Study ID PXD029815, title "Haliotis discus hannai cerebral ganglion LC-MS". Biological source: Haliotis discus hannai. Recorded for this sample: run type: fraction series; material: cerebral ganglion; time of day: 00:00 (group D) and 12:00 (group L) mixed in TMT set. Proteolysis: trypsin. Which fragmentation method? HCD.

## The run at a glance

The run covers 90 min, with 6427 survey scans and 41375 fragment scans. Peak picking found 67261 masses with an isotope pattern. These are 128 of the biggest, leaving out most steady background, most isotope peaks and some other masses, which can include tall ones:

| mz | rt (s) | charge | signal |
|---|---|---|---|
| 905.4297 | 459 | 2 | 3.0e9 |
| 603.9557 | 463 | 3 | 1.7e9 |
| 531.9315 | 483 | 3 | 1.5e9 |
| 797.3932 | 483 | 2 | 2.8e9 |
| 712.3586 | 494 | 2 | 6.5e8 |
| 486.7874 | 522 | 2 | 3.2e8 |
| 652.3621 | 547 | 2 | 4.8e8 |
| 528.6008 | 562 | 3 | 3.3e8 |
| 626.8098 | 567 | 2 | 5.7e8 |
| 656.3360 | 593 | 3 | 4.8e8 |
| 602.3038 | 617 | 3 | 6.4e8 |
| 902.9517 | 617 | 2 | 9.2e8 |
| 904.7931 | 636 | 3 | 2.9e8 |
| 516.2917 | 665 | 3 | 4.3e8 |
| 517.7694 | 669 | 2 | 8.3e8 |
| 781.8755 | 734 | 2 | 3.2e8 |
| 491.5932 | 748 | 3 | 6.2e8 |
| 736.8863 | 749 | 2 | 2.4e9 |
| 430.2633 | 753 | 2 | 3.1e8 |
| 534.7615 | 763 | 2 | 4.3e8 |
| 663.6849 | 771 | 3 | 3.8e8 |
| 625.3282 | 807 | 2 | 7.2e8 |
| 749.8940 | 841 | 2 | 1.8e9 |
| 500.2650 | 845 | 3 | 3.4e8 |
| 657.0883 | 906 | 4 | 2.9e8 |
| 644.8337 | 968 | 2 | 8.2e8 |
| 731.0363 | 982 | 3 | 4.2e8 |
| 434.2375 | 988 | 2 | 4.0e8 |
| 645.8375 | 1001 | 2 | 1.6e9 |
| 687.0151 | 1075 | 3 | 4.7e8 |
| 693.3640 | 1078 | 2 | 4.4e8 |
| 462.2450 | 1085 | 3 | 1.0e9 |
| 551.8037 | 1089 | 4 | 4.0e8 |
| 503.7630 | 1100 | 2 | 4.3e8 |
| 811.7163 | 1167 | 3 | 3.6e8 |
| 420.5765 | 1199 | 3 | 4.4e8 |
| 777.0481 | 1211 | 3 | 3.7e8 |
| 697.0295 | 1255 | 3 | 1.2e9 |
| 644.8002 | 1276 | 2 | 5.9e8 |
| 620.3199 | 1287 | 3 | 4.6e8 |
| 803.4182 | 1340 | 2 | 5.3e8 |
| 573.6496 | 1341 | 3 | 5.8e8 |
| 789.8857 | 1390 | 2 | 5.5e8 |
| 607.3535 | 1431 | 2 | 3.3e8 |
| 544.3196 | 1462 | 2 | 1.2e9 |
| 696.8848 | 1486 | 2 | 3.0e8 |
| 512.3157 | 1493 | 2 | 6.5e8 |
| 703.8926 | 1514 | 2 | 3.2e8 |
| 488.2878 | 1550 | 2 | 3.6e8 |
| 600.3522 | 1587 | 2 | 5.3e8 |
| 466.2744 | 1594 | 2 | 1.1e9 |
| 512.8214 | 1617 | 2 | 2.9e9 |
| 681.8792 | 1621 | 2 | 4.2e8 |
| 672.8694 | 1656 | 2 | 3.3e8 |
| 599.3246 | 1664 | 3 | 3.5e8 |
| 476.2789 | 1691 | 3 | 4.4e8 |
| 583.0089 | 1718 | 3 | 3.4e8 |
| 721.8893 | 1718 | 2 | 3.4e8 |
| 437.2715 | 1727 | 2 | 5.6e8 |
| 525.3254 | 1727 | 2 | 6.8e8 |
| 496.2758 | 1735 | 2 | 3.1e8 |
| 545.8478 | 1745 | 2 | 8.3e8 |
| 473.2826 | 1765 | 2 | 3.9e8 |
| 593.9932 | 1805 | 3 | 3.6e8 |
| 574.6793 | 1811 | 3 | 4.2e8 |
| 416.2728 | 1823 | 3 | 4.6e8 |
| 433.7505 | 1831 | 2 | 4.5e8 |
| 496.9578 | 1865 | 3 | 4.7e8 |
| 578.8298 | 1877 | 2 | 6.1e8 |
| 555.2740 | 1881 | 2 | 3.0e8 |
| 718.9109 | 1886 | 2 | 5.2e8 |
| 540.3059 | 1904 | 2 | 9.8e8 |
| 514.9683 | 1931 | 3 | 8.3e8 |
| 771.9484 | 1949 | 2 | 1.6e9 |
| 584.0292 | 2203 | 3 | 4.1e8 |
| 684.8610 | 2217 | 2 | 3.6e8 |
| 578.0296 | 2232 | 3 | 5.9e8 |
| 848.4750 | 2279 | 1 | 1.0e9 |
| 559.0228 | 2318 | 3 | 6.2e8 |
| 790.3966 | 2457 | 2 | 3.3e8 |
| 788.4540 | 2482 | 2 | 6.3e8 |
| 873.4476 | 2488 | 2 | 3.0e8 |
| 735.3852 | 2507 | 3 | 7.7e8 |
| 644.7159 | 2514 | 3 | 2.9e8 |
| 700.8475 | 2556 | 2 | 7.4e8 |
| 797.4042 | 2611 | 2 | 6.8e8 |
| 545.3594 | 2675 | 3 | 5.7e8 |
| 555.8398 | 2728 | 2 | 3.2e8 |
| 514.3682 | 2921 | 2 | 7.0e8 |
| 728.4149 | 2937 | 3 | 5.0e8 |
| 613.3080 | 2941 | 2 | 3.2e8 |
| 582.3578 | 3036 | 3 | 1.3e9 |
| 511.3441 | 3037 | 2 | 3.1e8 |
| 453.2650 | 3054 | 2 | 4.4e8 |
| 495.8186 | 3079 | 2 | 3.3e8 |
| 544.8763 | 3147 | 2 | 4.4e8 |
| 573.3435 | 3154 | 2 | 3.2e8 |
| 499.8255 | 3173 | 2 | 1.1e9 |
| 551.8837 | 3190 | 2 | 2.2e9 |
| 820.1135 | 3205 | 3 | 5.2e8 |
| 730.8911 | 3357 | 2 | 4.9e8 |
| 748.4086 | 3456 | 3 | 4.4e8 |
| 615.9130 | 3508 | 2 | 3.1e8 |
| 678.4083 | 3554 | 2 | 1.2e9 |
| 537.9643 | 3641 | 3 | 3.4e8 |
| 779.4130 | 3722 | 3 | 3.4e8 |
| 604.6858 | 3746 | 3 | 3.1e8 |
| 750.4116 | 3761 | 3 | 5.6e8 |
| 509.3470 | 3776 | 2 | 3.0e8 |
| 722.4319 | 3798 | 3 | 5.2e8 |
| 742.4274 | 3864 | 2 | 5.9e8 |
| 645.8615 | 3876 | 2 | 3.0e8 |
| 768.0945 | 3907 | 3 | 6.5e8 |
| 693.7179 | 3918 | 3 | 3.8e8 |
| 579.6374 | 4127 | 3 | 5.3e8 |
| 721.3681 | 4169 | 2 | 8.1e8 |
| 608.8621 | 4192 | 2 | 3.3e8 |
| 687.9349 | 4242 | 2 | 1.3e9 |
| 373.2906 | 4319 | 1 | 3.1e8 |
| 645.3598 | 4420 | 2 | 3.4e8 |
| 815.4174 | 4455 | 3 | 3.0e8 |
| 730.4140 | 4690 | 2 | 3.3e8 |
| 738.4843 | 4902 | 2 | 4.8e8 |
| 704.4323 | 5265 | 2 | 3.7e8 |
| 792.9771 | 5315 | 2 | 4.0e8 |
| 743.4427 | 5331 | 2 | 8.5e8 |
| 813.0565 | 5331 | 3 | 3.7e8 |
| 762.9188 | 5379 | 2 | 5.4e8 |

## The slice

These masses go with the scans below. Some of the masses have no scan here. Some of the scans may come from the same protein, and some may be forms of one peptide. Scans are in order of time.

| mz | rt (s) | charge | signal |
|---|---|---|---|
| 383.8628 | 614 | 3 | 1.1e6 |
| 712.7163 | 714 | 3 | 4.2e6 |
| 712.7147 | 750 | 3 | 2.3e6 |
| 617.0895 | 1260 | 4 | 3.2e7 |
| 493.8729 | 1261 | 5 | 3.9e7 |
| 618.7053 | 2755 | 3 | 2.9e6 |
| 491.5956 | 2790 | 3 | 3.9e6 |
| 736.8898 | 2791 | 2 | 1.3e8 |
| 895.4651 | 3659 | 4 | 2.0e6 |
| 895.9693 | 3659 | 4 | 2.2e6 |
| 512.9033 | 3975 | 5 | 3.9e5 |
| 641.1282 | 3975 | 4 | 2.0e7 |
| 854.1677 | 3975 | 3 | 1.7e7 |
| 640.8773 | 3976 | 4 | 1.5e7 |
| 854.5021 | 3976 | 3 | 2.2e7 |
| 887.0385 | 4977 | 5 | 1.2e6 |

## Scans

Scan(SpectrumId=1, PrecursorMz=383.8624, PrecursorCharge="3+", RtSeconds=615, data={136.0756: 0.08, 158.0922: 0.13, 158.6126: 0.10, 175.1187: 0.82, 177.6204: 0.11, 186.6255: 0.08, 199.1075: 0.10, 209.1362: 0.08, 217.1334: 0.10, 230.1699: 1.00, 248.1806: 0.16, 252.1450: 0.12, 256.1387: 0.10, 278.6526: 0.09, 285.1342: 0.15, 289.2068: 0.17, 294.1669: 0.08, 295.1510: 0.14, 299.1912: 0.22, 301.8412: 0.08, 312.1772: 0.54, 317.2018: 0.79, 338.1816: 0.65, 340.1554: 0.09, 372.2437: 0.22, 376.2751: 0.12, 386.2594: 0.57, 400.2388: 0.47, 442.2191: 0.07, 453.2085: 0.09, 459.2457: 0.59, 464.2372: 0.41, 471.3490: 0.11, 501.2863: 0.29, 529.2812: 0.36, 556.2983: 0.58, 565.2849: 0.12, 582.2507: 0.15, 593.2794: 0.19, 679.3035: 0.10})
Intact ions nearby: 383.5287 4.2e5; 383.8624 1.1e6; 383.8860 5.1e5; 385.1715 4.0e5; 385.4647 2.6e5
Annotated peaks:
* 175.1187 = y1 +R
* 312.1772 = y2 +H
* 459.2457 = y3 +F
* 556.2983 = y4 +P
* 278.6526 = y4++
* 317.2018 = b1 +(tmt)-S
* 464.2372 = b2 +M(ox)
* 593.2794 = b3 +E
* 158.0922 = y1-NH3
* 294.1669 = y2-H2O
* 295.1510 = y2-NH3
* 442.2191 = y3-NH3
* 400.2388 = b2-CH4SO
* 529.2812 = b3-CH4SO
* 289.2068 = a1
* 565.2849 = a3
* 285.1342 = internal-FH
* 230.1699 = intact tag
Assignment: (tmt)-SM(ox)EPFHR selected as M+1 - near certain, 99%
Protein: Hemocyanin type 2 (A0A7R6MNQ8, Haliotis discus)

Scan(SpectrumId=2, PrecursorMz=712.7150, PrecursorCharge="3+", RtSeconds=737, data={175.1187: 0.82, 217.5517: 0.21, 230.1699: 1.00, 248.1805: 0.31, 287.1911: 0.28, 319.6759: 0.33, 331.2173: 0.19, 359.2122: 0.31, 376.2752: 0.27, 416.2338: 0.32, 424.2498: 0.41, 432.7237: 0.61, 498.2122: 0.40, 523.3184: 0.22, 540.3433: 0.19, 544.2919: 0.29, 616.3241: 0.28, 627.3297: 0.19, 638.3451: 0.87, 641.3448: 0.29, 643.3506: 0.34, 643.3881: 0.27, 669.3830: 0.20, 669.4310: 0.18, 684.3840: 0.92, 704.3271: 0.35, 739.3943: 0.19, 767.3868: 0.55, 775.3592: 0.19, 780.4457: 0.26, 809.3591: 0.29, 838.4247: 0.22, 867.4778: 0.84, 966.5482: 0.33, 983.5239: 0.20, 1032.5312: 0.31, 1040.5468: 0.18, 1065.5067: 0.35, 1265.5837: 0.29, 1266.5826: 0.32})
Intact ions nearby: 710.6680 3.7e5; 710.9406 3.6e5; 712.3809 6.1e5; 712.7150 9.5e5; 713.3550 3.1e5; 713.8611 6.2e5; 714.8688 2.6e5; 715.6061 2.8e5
Annotated peaks:
* 175.1187 = y1 +R
* 643.3881 = y6
* 780.4457 = y7 +H
* 867.4778 = y8 +S
* 966.5482 = y9 +V
* 287.1911 = b1 +(tmt)-G
* 424.2498 = b2 +H
* 523.3184 = b3 +V
* 638.3451 = b4 +D
* 319.6759 = b4++
* 767.3868 = b5 +E
* 432.7237 = b6++ +P
* 1032.5312 = b8 +PA
* 739.3943 = a5
* 230.1699 = intact tag
Assignment: (tmt)-GHVDEPPAHVSHANLAVR selected as M+1 - near certain, 99%
Protein: Hemocyanin type 2 (A0A7R6MNQ8, Haliotis discus)

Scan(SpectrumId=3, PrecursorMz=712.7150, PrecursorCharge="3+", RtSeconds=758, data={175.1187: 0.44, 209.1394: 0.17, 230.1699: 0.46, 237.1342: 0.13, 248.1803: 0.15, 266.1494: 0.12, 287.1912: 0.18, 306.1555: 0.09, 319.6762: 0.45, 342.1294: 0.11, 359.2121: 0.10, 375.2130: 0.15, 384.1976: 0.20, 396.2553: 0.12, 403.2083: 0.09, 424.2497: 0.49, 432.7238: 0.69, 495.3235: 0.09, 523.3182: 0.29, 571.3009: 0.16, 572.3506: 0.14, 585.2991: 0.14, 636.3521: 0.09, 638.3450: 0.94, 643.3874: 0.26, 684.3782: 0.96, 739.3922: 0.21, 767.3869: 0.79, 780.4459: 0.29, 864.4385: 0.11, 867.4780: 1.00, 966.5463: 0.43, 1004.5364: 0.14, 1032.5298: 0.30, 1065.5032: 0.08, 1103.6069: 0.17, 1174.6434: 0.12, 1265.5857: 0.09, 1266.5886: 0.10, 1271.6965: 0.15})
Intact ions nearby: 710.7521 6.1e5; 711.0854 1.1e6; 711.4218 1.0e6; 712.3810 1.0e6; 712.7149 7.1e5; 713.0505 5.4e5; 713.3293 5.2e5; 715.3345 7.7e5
Annotated peaks:
* 175.1187 = y1 +R
* 572.3506 = y5
* 643.3874 = y6 +A
* 780.4459 = y7 +H
* 867.4780 = y8 +S
* 966.5463 = y9 +V
* 1103.6069 = y10 +H
* 1174.6434 = y11 +A
* 1271.6965 = y12 +P
* 636.3521 = y12++
* 571.3009 = y16+++
* 287.1912 = b1 +(tmt)-G
* 424.2497 = b2 +H
* 523.3182 = b3 +V
* 638.3450 = b4 +D
* 319.6762 = b4++
* 767.3869 = b5 +E
* 384.1976 = b5++
* 864.4385 = b6 +P
* 432.7238 = b6++
* 1032.5298 = b8 +PA
* 585.2991 = b9++ +H
* 396.2553 = a2
* 495.3235 = a3
* 739.3922 = a5
* 1004.5364 = a8
* 209.1394 = internal-HV-CO
* 237.1342 = internal-HV
* 266.1494 = internal-PPA
* 306.1555 = internal-PAH
* 342.1294 = internal-DEP
* 403.2083 = internal-PPAH
* 230.1699 = intact tag
Assignment: (tmt)-GHVDEPPAHVSHANLAVR selected as M+1 - near certain, 99%
Protein: Hemocyanin type 2 (A0A7R6MNQ8, Haliotis discus)

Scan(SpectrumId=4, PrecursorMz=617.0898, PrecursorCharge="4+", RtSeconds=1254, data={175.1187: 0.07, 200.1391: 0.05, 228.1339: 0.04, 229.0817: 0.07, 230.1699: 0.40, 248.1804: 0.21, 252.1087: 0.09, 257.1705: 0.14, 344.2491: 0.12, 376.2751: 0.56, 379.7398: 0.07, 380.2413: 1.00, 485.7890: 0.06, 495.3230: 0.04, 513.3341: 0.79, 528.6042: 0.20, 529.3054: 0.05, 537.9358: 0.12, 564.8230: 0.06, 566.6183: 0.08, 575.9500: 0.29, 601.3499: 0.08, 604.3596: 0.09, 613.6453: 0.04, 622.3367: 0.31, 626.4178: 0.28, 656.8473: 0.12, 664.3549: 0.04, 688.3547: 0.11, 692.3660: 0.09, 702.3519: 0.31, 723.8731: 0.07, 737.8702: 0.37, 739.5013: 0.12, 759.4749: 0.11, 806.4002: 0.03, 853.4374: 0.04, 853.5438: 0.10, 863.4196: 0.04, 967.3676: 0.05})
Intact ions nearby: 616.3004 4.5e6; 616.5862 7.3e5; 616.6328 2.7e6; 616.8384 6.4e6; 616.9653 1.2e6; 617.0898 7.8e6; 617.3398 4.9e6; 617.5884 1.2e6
Annotated peaks:
* 376.2751 = y1 +K(tmt)
* 513.3341 = y2 +H
* 257.1705 = y2++
* 626.4178 = y3 +I
* 739.5013 = y4 +L
* 853.5438 = y5 +N
* 853.4374 = y13++
* 759.4749 = b3 +(tmt)-GK(tmt)D
* 380.2413 = b3++
* 485.7890 = b5++ +PN
* 529.3054 = b6++ +S
* 564.8230 = b7++ +A
* 622.3367 = b8++ +D
* 702.3519 = b9++ +C(cam)
* 737.8702 = b10++ +A
* 806.4002 = b11++ +H
* 537.9358 = b11+++
* 863.4196 = b12++ +N
* 575.9500 = b12+++
* 613.6453 = b13+++ +L
* 495.3230 = y2-H2O
* 200.1391 = internal-NL-CO
* 228.1339 = internal-NL
* 252.1087 = internal-HN
* 230.1699 = intact tag
Assignment: (tmt)-GK(tmt)DPNSADC(cam)AHNLIHK(tmt) selected as M+1 - near certain, 99%
Protein: Hemocyanin type 2 (A0A7R6MNQ8, Haliotis discus)

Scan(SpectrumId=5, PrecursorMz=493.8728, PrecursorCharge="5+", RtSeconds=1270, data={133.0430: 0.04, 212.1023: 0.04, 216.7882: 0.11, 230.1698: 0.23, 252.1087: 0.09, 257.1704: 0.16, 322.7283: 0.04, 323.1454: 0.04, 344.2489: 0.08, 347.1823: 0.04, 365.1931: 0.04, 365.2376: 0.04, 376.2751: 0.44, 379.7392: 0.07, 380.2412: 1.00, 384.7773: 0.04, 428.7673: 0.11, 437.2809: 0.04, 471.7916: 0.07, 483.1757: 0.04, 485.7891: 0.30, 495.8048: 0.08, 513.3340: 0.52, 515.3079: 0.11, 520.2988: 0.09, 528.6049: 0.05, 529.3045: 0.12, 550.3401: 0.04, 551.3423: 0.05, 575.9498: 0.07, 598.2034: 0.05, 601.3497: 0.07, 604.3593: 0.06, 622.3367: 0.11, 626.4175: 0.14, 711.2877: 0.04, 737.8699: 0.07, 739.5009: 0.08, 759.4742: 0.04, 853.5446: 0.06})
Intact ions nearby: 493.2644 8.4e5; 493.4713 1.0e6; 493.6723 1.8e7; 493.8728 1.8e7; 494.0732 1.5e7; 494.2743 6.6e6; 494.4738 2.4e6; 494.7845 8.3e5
Annotated peaks:
* 376.2751 = y1 +K(tmt)
* 513.3340 = y2 +H
* 257.1704 = y2++
* 626.4175 = y3 +I
* 739.5009 = y4 +L
* 853.5446 = y5 +N
* 495.8048 = y6++ +H
* 322.7283 = b2++ +(tmt)-GK(tmt)
* 759.4742 = b3 +D
* 380.2412 = b3++
* 428.7673 = b4++ +P
* 485.7891 = b5++ +N
* 529.3045 = b6++ +S
* 622.3367 = b8++ +AD
* 737.8699 = b10++ +C(cam)A
* 575.9498 = b12+++ +HN
* 520.2988 = b6-H2O++
* 212.1023 = internal-PN
* 252.1087 = internal-HN
* 323.1454 = internal-AHN
* 365.1931 = internal-HNL
* 483.1757 = internal-C(cam)AHN
* 133.0430 = C(cam) immonium
* 230.1698 = intact tag
Assignment: (tmt)-GK(tmt)DPNSADC(cam)AHNLIHK(tmt) selected as M+1 - near certain, 99%
Protein: Hemocyanin type 2 (A0A7R6MNQ8, Haliotis discus)

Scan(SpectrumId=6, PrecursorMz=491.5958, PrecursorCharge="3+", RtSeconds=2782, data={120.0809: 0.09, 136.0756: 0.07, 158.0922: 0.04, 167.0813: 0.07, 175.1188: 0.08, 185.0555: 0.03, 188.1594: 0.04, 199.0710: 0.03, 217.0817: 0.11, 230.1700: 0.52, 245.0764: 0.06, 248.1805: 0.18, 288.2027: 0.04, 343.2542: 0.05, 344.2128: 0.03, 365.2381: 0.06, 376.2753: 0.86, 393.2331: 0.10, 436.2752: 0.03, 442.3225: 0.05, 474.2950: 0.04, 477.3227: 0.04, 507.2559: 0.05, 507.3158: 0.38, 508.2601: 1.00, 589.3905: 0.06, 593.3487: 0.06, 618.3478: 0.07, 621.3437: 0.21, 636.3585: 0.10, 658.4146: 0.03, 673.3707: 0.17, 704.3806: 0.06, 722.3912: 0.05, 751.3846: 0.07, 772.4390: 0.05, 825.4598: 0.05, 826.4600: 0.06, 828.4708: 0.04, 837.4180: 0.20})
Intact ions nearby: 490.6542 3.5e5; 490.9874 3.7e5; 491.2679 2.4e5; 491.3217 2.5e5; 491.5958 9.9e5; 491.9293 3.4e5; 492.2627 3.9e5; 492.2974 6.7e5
Annotated peaks:
* 376.2753 = y1 +K(tmt)
* 507.3158 = y2 +M
* 636.3585 = y3 +E
* 751.3846 = y4 +D
* 393.2331 = b1 +(tmt)-Y
* 508.2601 = b2 +D
* 621.3437 = b3 +I
* 722.3912 = b4 +T
* 837.4180 = b5 +D
* 618.3478 = y3-H2O
* 704.3806 = b4-H2O
* 365.2381 = a1
* 593.3487 = a3
* 199.0710 = internal-TD-H2O
* 217.0817 = internal-TD
* 245.0764 = internal-DE
* 136.0756 = Y immonium
* 230.1700 = intact tag
Assignment: (tmt)-YDITDEMK(tmt) - near certain, 99%
Protein: Hemocyanin type 2 (A0A7R6MNQ8, Haliotis discus)

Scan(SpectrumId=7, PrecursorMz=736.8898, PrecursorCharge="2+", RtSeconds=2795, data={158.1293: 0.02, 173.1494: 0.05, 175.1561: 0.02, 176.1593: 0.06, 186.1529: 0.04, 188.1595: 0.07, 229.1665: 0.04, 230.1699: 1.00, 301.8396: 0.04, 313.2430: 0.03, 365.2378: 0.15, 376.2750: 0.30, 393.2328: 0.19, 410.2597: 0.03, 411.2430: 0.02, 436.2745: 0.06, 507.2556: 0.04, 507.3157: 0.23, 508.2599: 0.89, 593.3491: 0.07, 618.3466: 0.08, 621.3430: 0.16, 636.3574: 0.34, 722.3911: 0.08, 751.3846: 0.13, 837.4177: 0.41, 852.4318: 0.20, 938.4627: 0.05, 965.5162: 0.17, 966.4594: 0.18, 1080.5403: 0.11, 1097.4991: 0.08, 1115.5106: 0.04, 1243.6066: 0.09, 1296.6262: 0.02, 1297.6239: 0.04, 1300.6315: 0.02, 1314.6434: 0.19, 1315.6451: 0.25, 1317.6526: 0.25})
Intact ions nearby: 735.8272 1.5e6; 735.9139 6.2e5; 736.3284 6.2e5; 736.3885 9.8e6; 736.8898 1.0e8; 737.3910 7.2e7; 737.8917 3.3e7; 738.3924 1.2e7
The same neutral mass as scan 6, at another charge and at about the same time. Recurring here: that scan's b2, b3, b4, b5, y1, y2, y3 and y4.
Annotated peaks:
* 376.2750 = y1 +K(tmt)
* 507.3157 = y2 +M
* 636.3574 = y3 +E
* 751.3846 = y4 +D
* 852.4318 = y5 +T
* 965.5162 = y6 +I
* 1080.5403 = y7 +D
* 393.2328 = b1 +(tmt)-Y
* 508.2599 = b2 +D
* 621.3430 = b3 +I
* 722.3911 = b4 +T
* 837.4177 = b5 +D
* 966.4594 = b6 +E
* 1097.4991 = b7 +M
* 618.3466 = y3-H2O
* 365.2378 = a1
* 593.3491 = a3
* 938.4627 = a6
* 230.1699 = intact tag
Assignment: (tmt)-YDITDEMK(tmt) - near certain, 99%
Protein: Hemocyanin type 2 (A0A7R6MNQ8, Haliotis discus)

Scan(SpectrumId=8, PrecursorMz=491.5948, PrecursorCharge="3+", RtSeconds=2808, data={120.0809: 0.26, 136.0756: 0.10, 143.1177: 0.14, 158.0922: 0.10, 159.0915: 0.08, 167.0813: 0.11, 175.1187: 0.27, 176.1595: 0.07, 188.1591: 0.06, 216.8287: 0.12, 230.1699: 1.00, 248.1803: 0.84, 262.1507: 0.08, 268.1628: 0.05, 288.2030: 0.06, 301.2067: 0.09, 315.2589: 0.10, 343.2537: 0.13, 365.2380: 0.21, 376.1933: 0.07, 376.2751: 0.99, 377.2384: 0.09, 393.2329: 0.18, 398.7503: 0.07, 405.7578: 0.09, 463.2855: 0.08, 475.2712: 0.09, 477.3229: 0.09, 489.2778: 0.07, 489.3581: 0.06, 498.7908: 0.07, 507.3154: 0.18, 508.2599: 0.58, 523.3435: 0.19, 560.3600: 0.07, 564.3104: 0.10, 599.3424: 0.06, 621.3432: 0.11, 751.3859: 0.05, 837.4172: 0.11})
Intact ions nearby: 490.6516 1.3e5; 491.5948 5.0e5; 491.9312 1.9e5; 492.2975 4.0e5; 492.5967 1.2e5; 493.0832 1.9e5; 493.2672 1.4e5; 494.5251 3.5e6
Same neutral mass as scan 7, at another charge and at about the same time. The peaks in common include scan 7's b1, b2, b3, b5, y1, y2 and y4.
Annotated peaks:
* 376.2751 = y1 +K(tmt)
* 507.3154 = y2 +M
* 751.3859 = y4 +DE
* 376.1933 = y4++
* 393.2329 = b1 +(tmt)-Y
* 508.2599 = b2 +D
* 621.3432 = b3 +I
* 837.4172 = b5 +TD
* 365.2380 = a1
* 136.0756 = Y immonium
* 230.1699 = intact tag
Assignment: (tmt)-YDITDEMK(tmt) - near certain, 99%
Protein: Hemocyanin type 2 (A0A7R6MNQ8, Haliotis discus)

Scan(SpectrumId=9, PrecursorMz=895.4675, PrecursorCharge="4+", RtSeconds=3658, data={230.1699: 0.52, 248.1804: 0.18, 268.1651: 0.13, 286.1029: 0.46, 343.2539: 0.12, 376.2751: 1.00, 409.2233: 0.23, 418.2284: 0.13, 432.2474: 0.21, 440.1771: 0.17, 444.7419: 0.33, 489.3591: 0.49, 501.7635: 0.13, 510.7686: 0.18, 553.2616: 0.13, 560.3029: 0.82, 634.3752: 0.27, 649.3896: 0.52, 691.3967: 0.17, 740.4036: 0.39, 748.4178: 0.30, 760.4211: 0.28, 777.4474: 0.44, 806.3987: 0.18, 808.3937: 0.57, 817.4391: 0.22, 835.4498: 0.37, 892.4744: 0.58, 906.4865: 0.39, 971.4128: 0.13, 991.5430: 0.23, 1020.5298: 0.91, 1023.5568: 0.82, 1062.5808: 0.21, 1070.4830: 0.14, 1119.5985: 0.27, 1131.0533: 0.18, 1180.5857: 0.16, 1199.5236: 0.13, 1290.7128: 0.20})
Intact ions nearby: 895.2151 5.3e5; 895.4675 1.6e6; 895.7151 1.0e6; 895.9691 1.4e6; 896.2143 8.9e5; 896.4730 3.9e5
Annotated peaks:
* 376.2751 = y1 +K(tmt)
* 489.3591 = y2 +I
* 649.3896 = y3 +C(cam)
* 777.4474 = y4 +Q
* 892.4744 = y5 +D
* 991.5430 = y6 +V
* 1062.5808 = y7 +A
* 1131.0533 = y17++
* 1180.5857 = y18++ +V
* 343.2539 = b1 +(tmt)-L
* 634.3752 = b4 +SGF
* 691.3967 = b5 +G
* 748.4178 = b6 +G
* 835.4498 = b7 +S
* 906.4865 = b8 +A
* 1020.5298 = b9 +N
* 1119.5985 = b10 +V
* 806.3987 = b21+++
* 760.4211 = y4-NH3
* 817.4391 = b7-H2O
* 230.1699 = intact tag
Assignment: (tmt)-LSGFGGSANVVVYAC(cam)RPAHDEVAVDQC(cam)IK(tmt) selected as M+1 - near certain, 99%
Protein: Hemocyanin type 2 (A0A7R6MNQ8, Haliotis discus)

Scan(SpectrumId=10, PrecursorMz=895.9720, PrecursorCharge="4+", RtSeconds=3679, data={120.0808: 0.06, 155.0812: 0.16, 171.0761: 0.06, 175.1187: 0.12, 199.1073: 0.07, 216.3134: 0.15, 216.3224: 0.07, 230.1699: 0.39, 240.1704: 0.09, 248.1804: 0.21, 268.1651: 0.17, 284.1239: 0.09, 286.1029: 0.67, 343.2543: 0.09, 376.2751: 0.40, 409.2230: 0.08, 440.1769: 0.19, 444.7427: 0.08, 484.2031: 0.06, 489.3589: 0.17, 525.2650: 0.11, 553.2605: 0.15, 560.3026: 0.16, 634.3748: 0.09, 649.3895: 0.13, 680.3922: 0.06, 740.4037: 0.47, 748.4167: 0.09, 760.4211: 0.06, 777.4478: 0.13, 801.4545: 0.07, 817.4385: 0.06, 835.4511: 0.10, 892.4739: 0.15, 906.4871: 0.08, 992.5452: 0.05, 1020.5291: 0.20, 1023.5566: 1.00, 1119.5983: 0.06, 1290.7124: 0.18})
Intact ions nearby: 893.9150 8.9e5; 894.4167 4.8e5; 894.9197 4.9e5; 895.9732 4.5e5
Annotated peaks:
* 376.2751 = y1 +K(tmt)
* 489.3589 = y2 +I
* 649.3895 = y3 +C(cam)
* 777.4478 = y4 +Q
* 892.4739 = y5 +D
* 343.2543 = b1 +(tmt)-L
* 634.3748 = b4 +SGF
* 748.4167 = b6 +GG
* 835.4511 = b7 +S
* 906.4871 = b8 +A
* 1020.5291 = b9 +N
* 1119.5983 = b10 +V
* 760.4211 = y4-NH3
* 817.4385 = b7-H2O
* 120.0808 = F immonium
* 230.1699 = intact tag
Assignment: (tmt)-LSGFGGSANVVVYAC(cam)RPAHDEVAVDQC(cam)IK(tmt) selected as M+3 - very likely, 90%
Protein: Hemocyanin type 2 (A0A7R6MNQ8, Haliotis discus)

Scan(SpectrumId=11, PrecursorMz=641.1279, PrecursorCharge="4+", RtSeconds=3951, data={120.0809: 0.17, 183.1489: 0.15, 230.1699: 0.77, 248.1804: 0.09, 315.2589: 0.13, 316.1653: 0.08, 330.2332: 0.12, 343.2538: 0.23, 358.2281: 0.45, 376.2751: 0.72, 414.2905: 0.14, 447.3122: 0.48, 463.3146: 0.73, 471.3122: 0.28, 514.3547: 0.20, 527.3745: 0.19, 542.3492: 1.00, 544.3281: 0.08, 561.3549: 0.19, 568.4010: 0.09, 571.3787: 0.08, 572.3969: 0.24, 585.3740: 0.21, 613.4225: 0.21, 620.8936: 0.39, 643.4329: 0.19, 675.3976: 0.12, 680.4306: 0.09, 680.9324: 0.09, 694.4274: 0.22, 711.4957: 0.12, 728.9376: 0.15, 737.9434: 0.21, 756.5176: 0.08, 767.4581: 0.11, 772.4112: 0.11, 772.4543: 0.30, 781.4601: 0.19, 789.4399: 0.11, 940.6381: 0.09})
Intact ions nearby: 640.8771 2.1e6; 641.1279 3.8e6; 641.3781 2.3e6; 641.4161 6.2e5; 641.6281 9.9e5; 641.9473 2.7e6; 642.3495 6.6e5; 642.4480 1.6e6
Annotated peaks:
* 376.2751 = y1 +K(tmt)
* 447.3122 = y2 +A
* 561.3549 = y3 +N
* 675.3976 = y4 +N
* 789.4399 = y5 +N
* 358.2281 = b1 +(tmt)-Q
* 463.3146 = b4++ +PLK(tmt)
* 585.3740 = b6++ +PF
* 620.8936 = b7++ +A
* 694.4274 = b8++ +F
* 737.9434 = b9++ +S
* 781.4601 = b10++ +S
* 544.3281 = y3-NH3
* 772.4112 = y5-NH3
* 728.9376 = b9-H2O++
* 772.4543 = b10-H2O++
* 330.2332 = a1
* 316.1653 = internal-PFA
* 568.4010 = internal-PLK(tmt)
* 120.0809 = F immonium
* 230.1699 = intact tag
Assignment: (tmt)-QPLK(tmt)PFAFSSPLNNNAK(tmt) selected as M+1 - near certain, 99%
Protein: Hemocyanin type 2 (A0A7R6MNQ8, Haliotis discus)

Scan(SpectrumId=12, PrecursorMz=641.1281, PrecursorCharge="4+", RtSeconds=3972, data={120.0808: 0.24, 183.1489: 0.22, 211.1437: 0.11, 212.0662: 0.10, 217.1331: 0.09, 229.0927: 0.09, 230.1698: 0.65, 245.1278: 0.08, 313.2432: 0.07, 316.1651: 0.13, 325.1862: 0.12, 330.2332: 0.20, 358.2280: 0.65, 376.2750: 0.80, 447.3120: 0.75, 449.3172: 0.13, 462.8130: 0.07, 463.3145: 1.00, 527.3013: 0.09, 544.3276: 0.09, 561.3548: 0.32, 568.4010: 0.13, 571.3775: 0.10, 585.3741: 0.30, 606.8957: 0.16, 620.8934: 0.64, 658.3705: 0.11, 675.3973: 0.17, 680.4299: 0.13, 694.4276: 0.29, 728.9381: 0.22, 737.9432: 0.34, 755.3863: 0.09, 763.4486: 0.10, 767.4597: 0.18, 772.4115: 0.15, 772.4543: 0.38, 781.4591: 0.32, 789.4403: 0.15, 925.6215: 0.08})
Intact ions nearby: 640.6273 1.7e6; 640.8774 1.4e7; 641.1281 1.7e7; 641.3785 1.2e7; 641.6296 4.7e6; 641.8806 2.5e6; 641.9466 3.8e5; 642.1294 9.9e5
Annotated peaks:
* 376.2750 = y1 +K(tmt)
* 447.3120 = y2 +A
* 561.3548 = y3 +N
* 675.3973 = y4 +N
* 789.4403 = y5 +N
* 358.2280 = b1 +(tmt)-Q
* 925.6215 = b4 +PLK(tmt)
* 463.3145 = b4++
* 585.3741 = b6++ +PF
* 620.8934 = b7++ +A
* 694.4276 = b8++ +F
* 737.9432 = b9++ +S
* 781.4591 = b10++ +S
* 544.3276 = y3-NH3
* 658.3705 = y4-NH3
* 772.4115 = y5-NH3
* 728.9381 = b9-H2O++
* 772.4543 = b10-H2O++
* 330.2332 = a1
* 183.1489 = internal-PL-CO
* 211.1437 = internal-PL
* 217.1331 = internal-PF-CO
* 229.0927 = internal-NN
* 245.1278 = internal-PF
* 316.1651 = internal-PFA
* 325.1862 = internal-PLN
* 568.4010 = internal-PLK(tmt)
* 120.0808 = F immonium
* 230.1698 = intact tag
Assignment: (tmt)-QPLK(tmt)PFAFSSPLNNNAK(tmt) selected as M+1 - near certain, 99%
Protein: Hemocyanin type 2 (A0A7R6MNQ8, Haliotis discus)

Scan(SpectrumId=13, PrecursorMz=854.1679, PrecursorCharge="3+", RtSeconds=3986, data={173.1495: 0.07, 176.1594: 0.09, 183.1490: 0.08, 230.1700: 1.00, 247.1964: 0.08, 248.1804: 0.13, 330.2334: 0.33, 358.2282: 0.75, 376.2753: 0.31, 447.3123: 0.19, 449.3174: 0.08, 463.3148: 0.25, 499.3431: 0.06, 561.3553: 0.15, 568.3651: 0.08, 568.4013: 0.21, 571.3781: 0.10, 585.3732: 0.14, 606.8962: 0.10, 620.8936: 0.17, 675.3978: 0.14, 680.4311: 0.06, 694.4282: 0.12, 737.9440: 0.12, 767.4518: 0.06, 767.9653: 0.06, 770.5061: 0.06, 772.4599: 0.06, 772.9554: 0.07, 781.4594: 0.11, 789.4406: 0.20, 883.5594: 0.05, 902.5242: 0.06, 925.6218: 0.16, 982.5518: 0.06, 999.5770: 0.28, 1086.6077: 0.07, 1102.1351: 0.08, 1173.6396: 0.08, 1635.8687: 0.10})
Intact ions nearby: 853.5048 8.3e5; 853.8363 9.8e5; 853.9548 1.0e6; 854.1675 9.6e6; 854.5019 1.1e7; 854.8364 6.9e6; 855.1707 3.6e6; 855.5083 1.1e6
Annotated peaks:
* 376.2753 = y1 +K(tmt)
* 447.3123 = y2 +A
* 561.3553 = y3 +N
* 675.3978 = y4 +N
* 789.4406 = y5 +N
* 902.5242 = y6 +L
* 999.5770 = y7 +P
* 1086.6077 = y8 +S
* 1173.6396 = y9 +S
* 1635.8687 = y13
* 1102.1351 = y16++ +PLK(tmt)
* 358.2282 = b1 +(tmt)-Q
* 568.3651 = b3 +PL
* 925.6218 = b4 +K(tmt)
* 463.3148 = b4++
* 585.3732 = b6++ +PF
* 620.8936 = b7++ +A
* 694.4282 = b8++ +F
* 737.9440 = b9++ +S
* 781.4594 = b10++ +S
* 982.5518 = y7-NH3
* 772.4599 = b10-H2O++
* 330.2334 = a1
* 568.4013 = internal-PLK(tmt)
* 883.5594 = internal-PLK(tmt)PFA
* 230.1700 = intact tag
* 772.9554 = b10-H2O++ iso1
Assignment: (tmt)-QPLK(tmt)PFAFSSPLNNNAK(tmt) - near certain, 99%
Protein: Hemocyanin type 2 (A0A7R6MNQ8, Haliotis discus)

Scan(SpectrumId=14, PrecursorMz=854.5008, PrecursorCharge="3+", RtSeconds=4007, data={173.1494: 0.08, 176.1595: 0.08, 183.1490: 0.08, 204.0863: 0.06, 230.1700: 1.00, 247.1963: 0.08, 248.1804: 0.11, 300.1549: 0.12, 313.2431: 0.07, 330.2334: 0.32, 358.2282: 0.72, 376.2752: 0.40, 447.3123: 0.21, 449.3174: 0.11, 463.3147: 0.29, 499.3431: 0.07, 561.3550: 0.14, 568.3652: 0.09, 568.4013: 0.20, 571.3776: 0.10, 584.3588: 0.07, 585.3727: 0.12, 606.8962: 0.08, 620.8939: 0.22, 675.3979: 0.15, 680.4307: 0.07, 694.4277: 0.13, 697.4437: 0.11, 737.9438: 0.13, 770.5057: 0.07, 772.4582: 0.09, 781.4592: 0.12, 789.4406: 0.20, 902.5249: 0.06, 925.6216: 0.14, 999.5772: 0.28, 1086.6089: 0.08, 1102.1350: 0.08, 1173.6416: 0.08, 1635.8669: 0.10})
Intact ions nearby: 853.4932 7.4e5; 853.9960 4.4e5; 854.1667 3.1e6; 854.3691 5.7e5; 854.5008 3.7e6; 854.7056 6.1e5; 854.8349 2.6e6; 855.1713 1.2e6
Annotated peaks:
* 376.2752 = y1 +K(tmt)
* 447.3123 = y2 +A
* 561.3550 = y3 +N
* 675.3979 = y4 +N
* 789.4406 = y5 +N
* 902.5249 = y6 +L
* 999.5772 = y7 +P
* 1086.6089 = y8 +S
* 1173.6416 = y9 +S
* 1635.8669 = y13
* 1102.1350 = y16++ +PLK(tmt)
* 358.2282 = b1 +(tmt)-Q
* 568.3652 = b3 +PL
* 925.6216 = b4 +K(tmt)
* 463.3147 = b4++
* 585.3727 = b6++ +PF
* 620.8939 = b7++ +A
* 694.4277 = b8++ +F
* 737.9438 = b9++ +S
* 781.4592 = b10++ +S
* 772.4582 = b10-H2O++
* 330.2334 = a1
* 568.4013 = internal-PLK(tmt)
* 230.1700 = intact tag
Assignment: (tmt)-QPLK(tmt)PFAFSSPLNNNAK(tmt) selected as M+1 - near certain, 99%
Protein: Hemocyanin type 2 (A0A7R6MNQ8, Haliotis discus)

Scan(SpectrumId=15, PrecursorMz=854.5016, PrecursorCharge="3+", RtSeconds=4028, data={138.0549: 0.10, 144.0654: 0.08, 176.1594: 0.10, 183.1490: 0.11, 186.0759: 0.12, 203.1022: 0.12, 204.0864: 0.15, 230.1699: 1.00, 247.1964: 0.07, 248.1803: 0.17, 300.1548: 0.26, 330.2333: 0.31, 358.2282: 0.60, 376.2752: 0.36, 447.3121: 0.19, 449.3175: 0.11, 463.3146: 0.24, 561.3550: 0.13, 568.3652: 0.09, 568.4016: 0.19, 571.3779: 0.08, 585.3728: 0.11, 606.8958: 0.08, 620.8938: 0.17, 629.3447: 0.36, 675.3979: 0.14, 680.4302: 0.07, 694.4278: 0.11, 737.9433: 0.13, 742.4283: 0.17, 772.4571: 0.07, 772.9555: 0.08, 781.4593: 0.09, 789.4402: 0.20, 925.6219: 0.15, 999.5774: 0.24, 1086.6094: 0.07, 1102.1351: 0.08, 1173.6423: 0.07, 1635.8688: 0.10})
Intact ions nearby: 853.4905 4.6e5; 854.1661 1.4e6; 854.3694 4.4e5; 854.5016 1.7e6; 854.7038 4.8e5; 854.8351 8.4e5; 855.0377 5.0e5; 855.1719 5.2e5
Annotated peaks:
* 376.2752 = y1 +K(tmt)
* 447.3121 = y2 +A
* 561.3550 = y3 +N
* 675.3979 = y4 +N
* 789.4402 = y5 +N
* 999.5774 = y7 +PL
* 1086.6094 = y8 +S
* 1173.6423 = y9 +S
* 1635.8688 = y13
* 1102.1351 = y16++ +PLK(tmt)
* 358.2282 = b1 +(tmt)-Q
* 568.3652 = b3 +PL
* 925.6219 = b4 +K(tmt)
* 463.3146 = b4++
* 585.3728 = b6++ +PF
* 620.8938 = b7++ +A
* 694.4278 = b8++ +F
* 737.9433 = b9++ +S
* 781.4593 = b10++ +S
* 772.4571 = b10-H2O++
* 330.2333 = a1
* 568.4016 = internal-PLK(tmt)
* 230.1699 = intact tag
* 772.9555 = b10-H2O++ iso1
Assignment: (tmt)-QPLK(tmt)PFAFSSPLNNNAK(tmt) selected as M+1 - near certain, 99%
Protein: Hemocyanin type 2 (A0A7R6MNQ8, Haliotis discus)

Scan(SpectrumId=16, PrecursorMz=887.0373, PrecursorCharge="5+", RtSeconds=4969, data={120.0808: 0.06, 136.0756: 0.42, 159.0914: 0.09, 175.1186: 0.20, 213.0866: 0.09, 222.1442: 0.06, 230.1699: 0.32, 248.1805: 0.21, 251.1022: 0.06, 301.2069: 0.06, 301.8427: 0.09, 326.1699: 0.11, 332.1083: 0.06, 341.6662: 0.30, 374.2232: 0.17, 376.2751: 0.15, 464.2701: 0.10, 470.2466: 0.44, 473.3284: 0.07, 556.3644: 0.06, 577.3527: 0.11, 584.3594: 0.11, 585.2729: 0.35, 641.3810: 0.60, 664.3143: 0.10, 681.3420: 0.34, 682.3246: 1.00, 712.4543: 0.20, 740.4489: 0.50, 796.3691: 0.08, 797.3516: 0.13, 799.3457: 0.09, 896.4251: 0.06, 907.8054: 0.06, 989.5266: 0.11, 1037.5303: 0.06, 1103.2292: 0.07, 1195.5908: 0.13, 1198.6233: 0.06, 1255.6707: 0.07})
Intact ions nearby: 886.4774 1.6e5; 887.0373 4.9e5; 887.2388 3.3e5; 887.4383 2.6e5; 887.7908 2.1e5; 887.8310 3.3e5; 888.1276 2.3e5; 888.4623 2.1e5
Annotated peaks:
* 376.2751 = y1 +K(tmt)
* 374.2232 = b2 +(tmt)-GS
* 584.3594 = b4 +PI
* 641.3810 = b5 +G
* 740.4489 = b6 +V
* 556.3644 = a4
* 712.4543 = a6
* 326.1699 = internal-DPI
* 136.0756 = Y immonium
* 159.0914 = W immonium
* 230.1699 = intact tag
Assignment: (tmt)-GSPIGVPYWDWTQPMAHLP(ox)GLADNETYQDPISGESK(tmt) - toss-up, 40%; else (tmt)-GSPIGVPYWDWTQPM(ox)AHLPGLADNETYQDPISGESK(tmt) - long shot, 10%; else something unlisted - toss-up, 50%
The fragments leave the site open.
Protein: Hemocyanin type 2 (A0A7R6MNQ8, Haliotis discus), if the peptide is right

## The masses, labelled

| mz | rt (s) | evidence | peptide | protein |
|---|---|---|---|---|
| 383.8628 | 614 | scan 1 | (tmt)-SM(ox)EPFHR selected as M+1 | Hemocyanin type 2 (A0A7R6MNQ8) |
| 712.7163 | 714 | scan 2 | (tmt)-GHVDEPPAHVSHANLAVR selected as M+1 | Hemocyanin type 2 (A0A7R6MNQ8) |
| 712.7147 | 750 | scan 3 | (tmt)-GHVDEPPAHVSHANLAVR selected as M+1 | Hemocyanin type 2 (A0A7R6MNQ8) |
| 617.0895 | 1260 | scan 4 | (tmt)-GK(tmt)DPNSADC(cam)AHNLIHK(tmt) selected as M+1 | Hemocyanin type 2 (A0A7R6MNQ8) |
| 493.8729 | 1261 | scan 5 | (tmt)-GK(tmt)DPNSADC(cam)AHNLIHK(tmt) selected as M+1 | Hemocyanin type 2 (A0A7R6MNQ8) |
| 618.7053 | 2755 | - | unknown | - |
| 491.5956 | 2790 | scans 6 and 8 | (tmt)-YDITDEMK(tmt) | Hemocyanin type 2 (A0A7R6MNQ8) |
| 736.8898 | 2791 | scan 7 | (tmt)-YDITDEMK(tmt) | Hemocyanin type 2 (A0A7R6MNQ8) |
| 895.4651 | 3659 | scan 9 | (tmt)-LSGFGGSANVVVYAC(cam)RPAHDEVAVDQC(cam)IK(tmt) selected as M+1 | Hemocyanin type 2 (A0A7R6MNQ8) |
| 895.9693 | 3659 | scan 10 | (tmt)-LSGFGGSANVVVYAC(cam)RPAHDEVAVDQC(cam)IK(tmt) selected as M+3 | Hemocyanin type 2 (A0A7R6MNQ8) |
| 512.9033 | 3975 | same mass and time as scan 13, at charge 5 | (tmt)-QPLK(tmt)PFAFSSPLNNNAK(tmt) | Hemocyanin type 2 (A0A7R6MNQ8) |
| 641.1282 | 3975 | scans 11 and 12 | (tmt)-QPLK(tmt)PFAFSSPLNNNAK(tmt) selected as M+1 | Hemocyanin type 2 (A0A7R6MNQ8) |
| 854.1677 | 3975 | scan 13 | (tmt)-QPLK(tmt)PFAFSSPLNNNAK(tmt) | Hemocyanin type 2 (A0A7R6MNQ8) |
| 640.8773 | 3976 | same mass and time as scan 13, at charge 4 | (tmt)-QPLK(tmt)PFAFSSPLNNNAK(tmt) | Hemocyanin type 2 (A0A7R6MNQ8) |
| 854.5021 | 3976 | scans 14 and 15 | (tmt)-QPLK(tmt)PFAFSSPLNNNAK(tmt) selected as M+1 | Hemocyanin type 2 (A0A7R6MNQ8) |
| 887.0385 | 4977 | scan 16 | (tmt)-GSPIGVPYWDWTQPMAHLP(ox)GLADNETYQDPISGESK(tmt) (only a guess) | Hemocyanin type 2 (A0A7R6MNQ8), if the peptide is right |

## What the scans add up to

- Scans 1, 2, 3, 4, 5, 6, 7, 8, 9, 10, 11, 12, 13, 14 and 15: 6 peptides of Hemocyanin type 2 (A0A7R6MNQ8, Haliotis discus). These scans cover residues 207-229, 288-316, 387-404, 643-659 and 756-763 of its 3426 residues. Scan 16 may belong here too.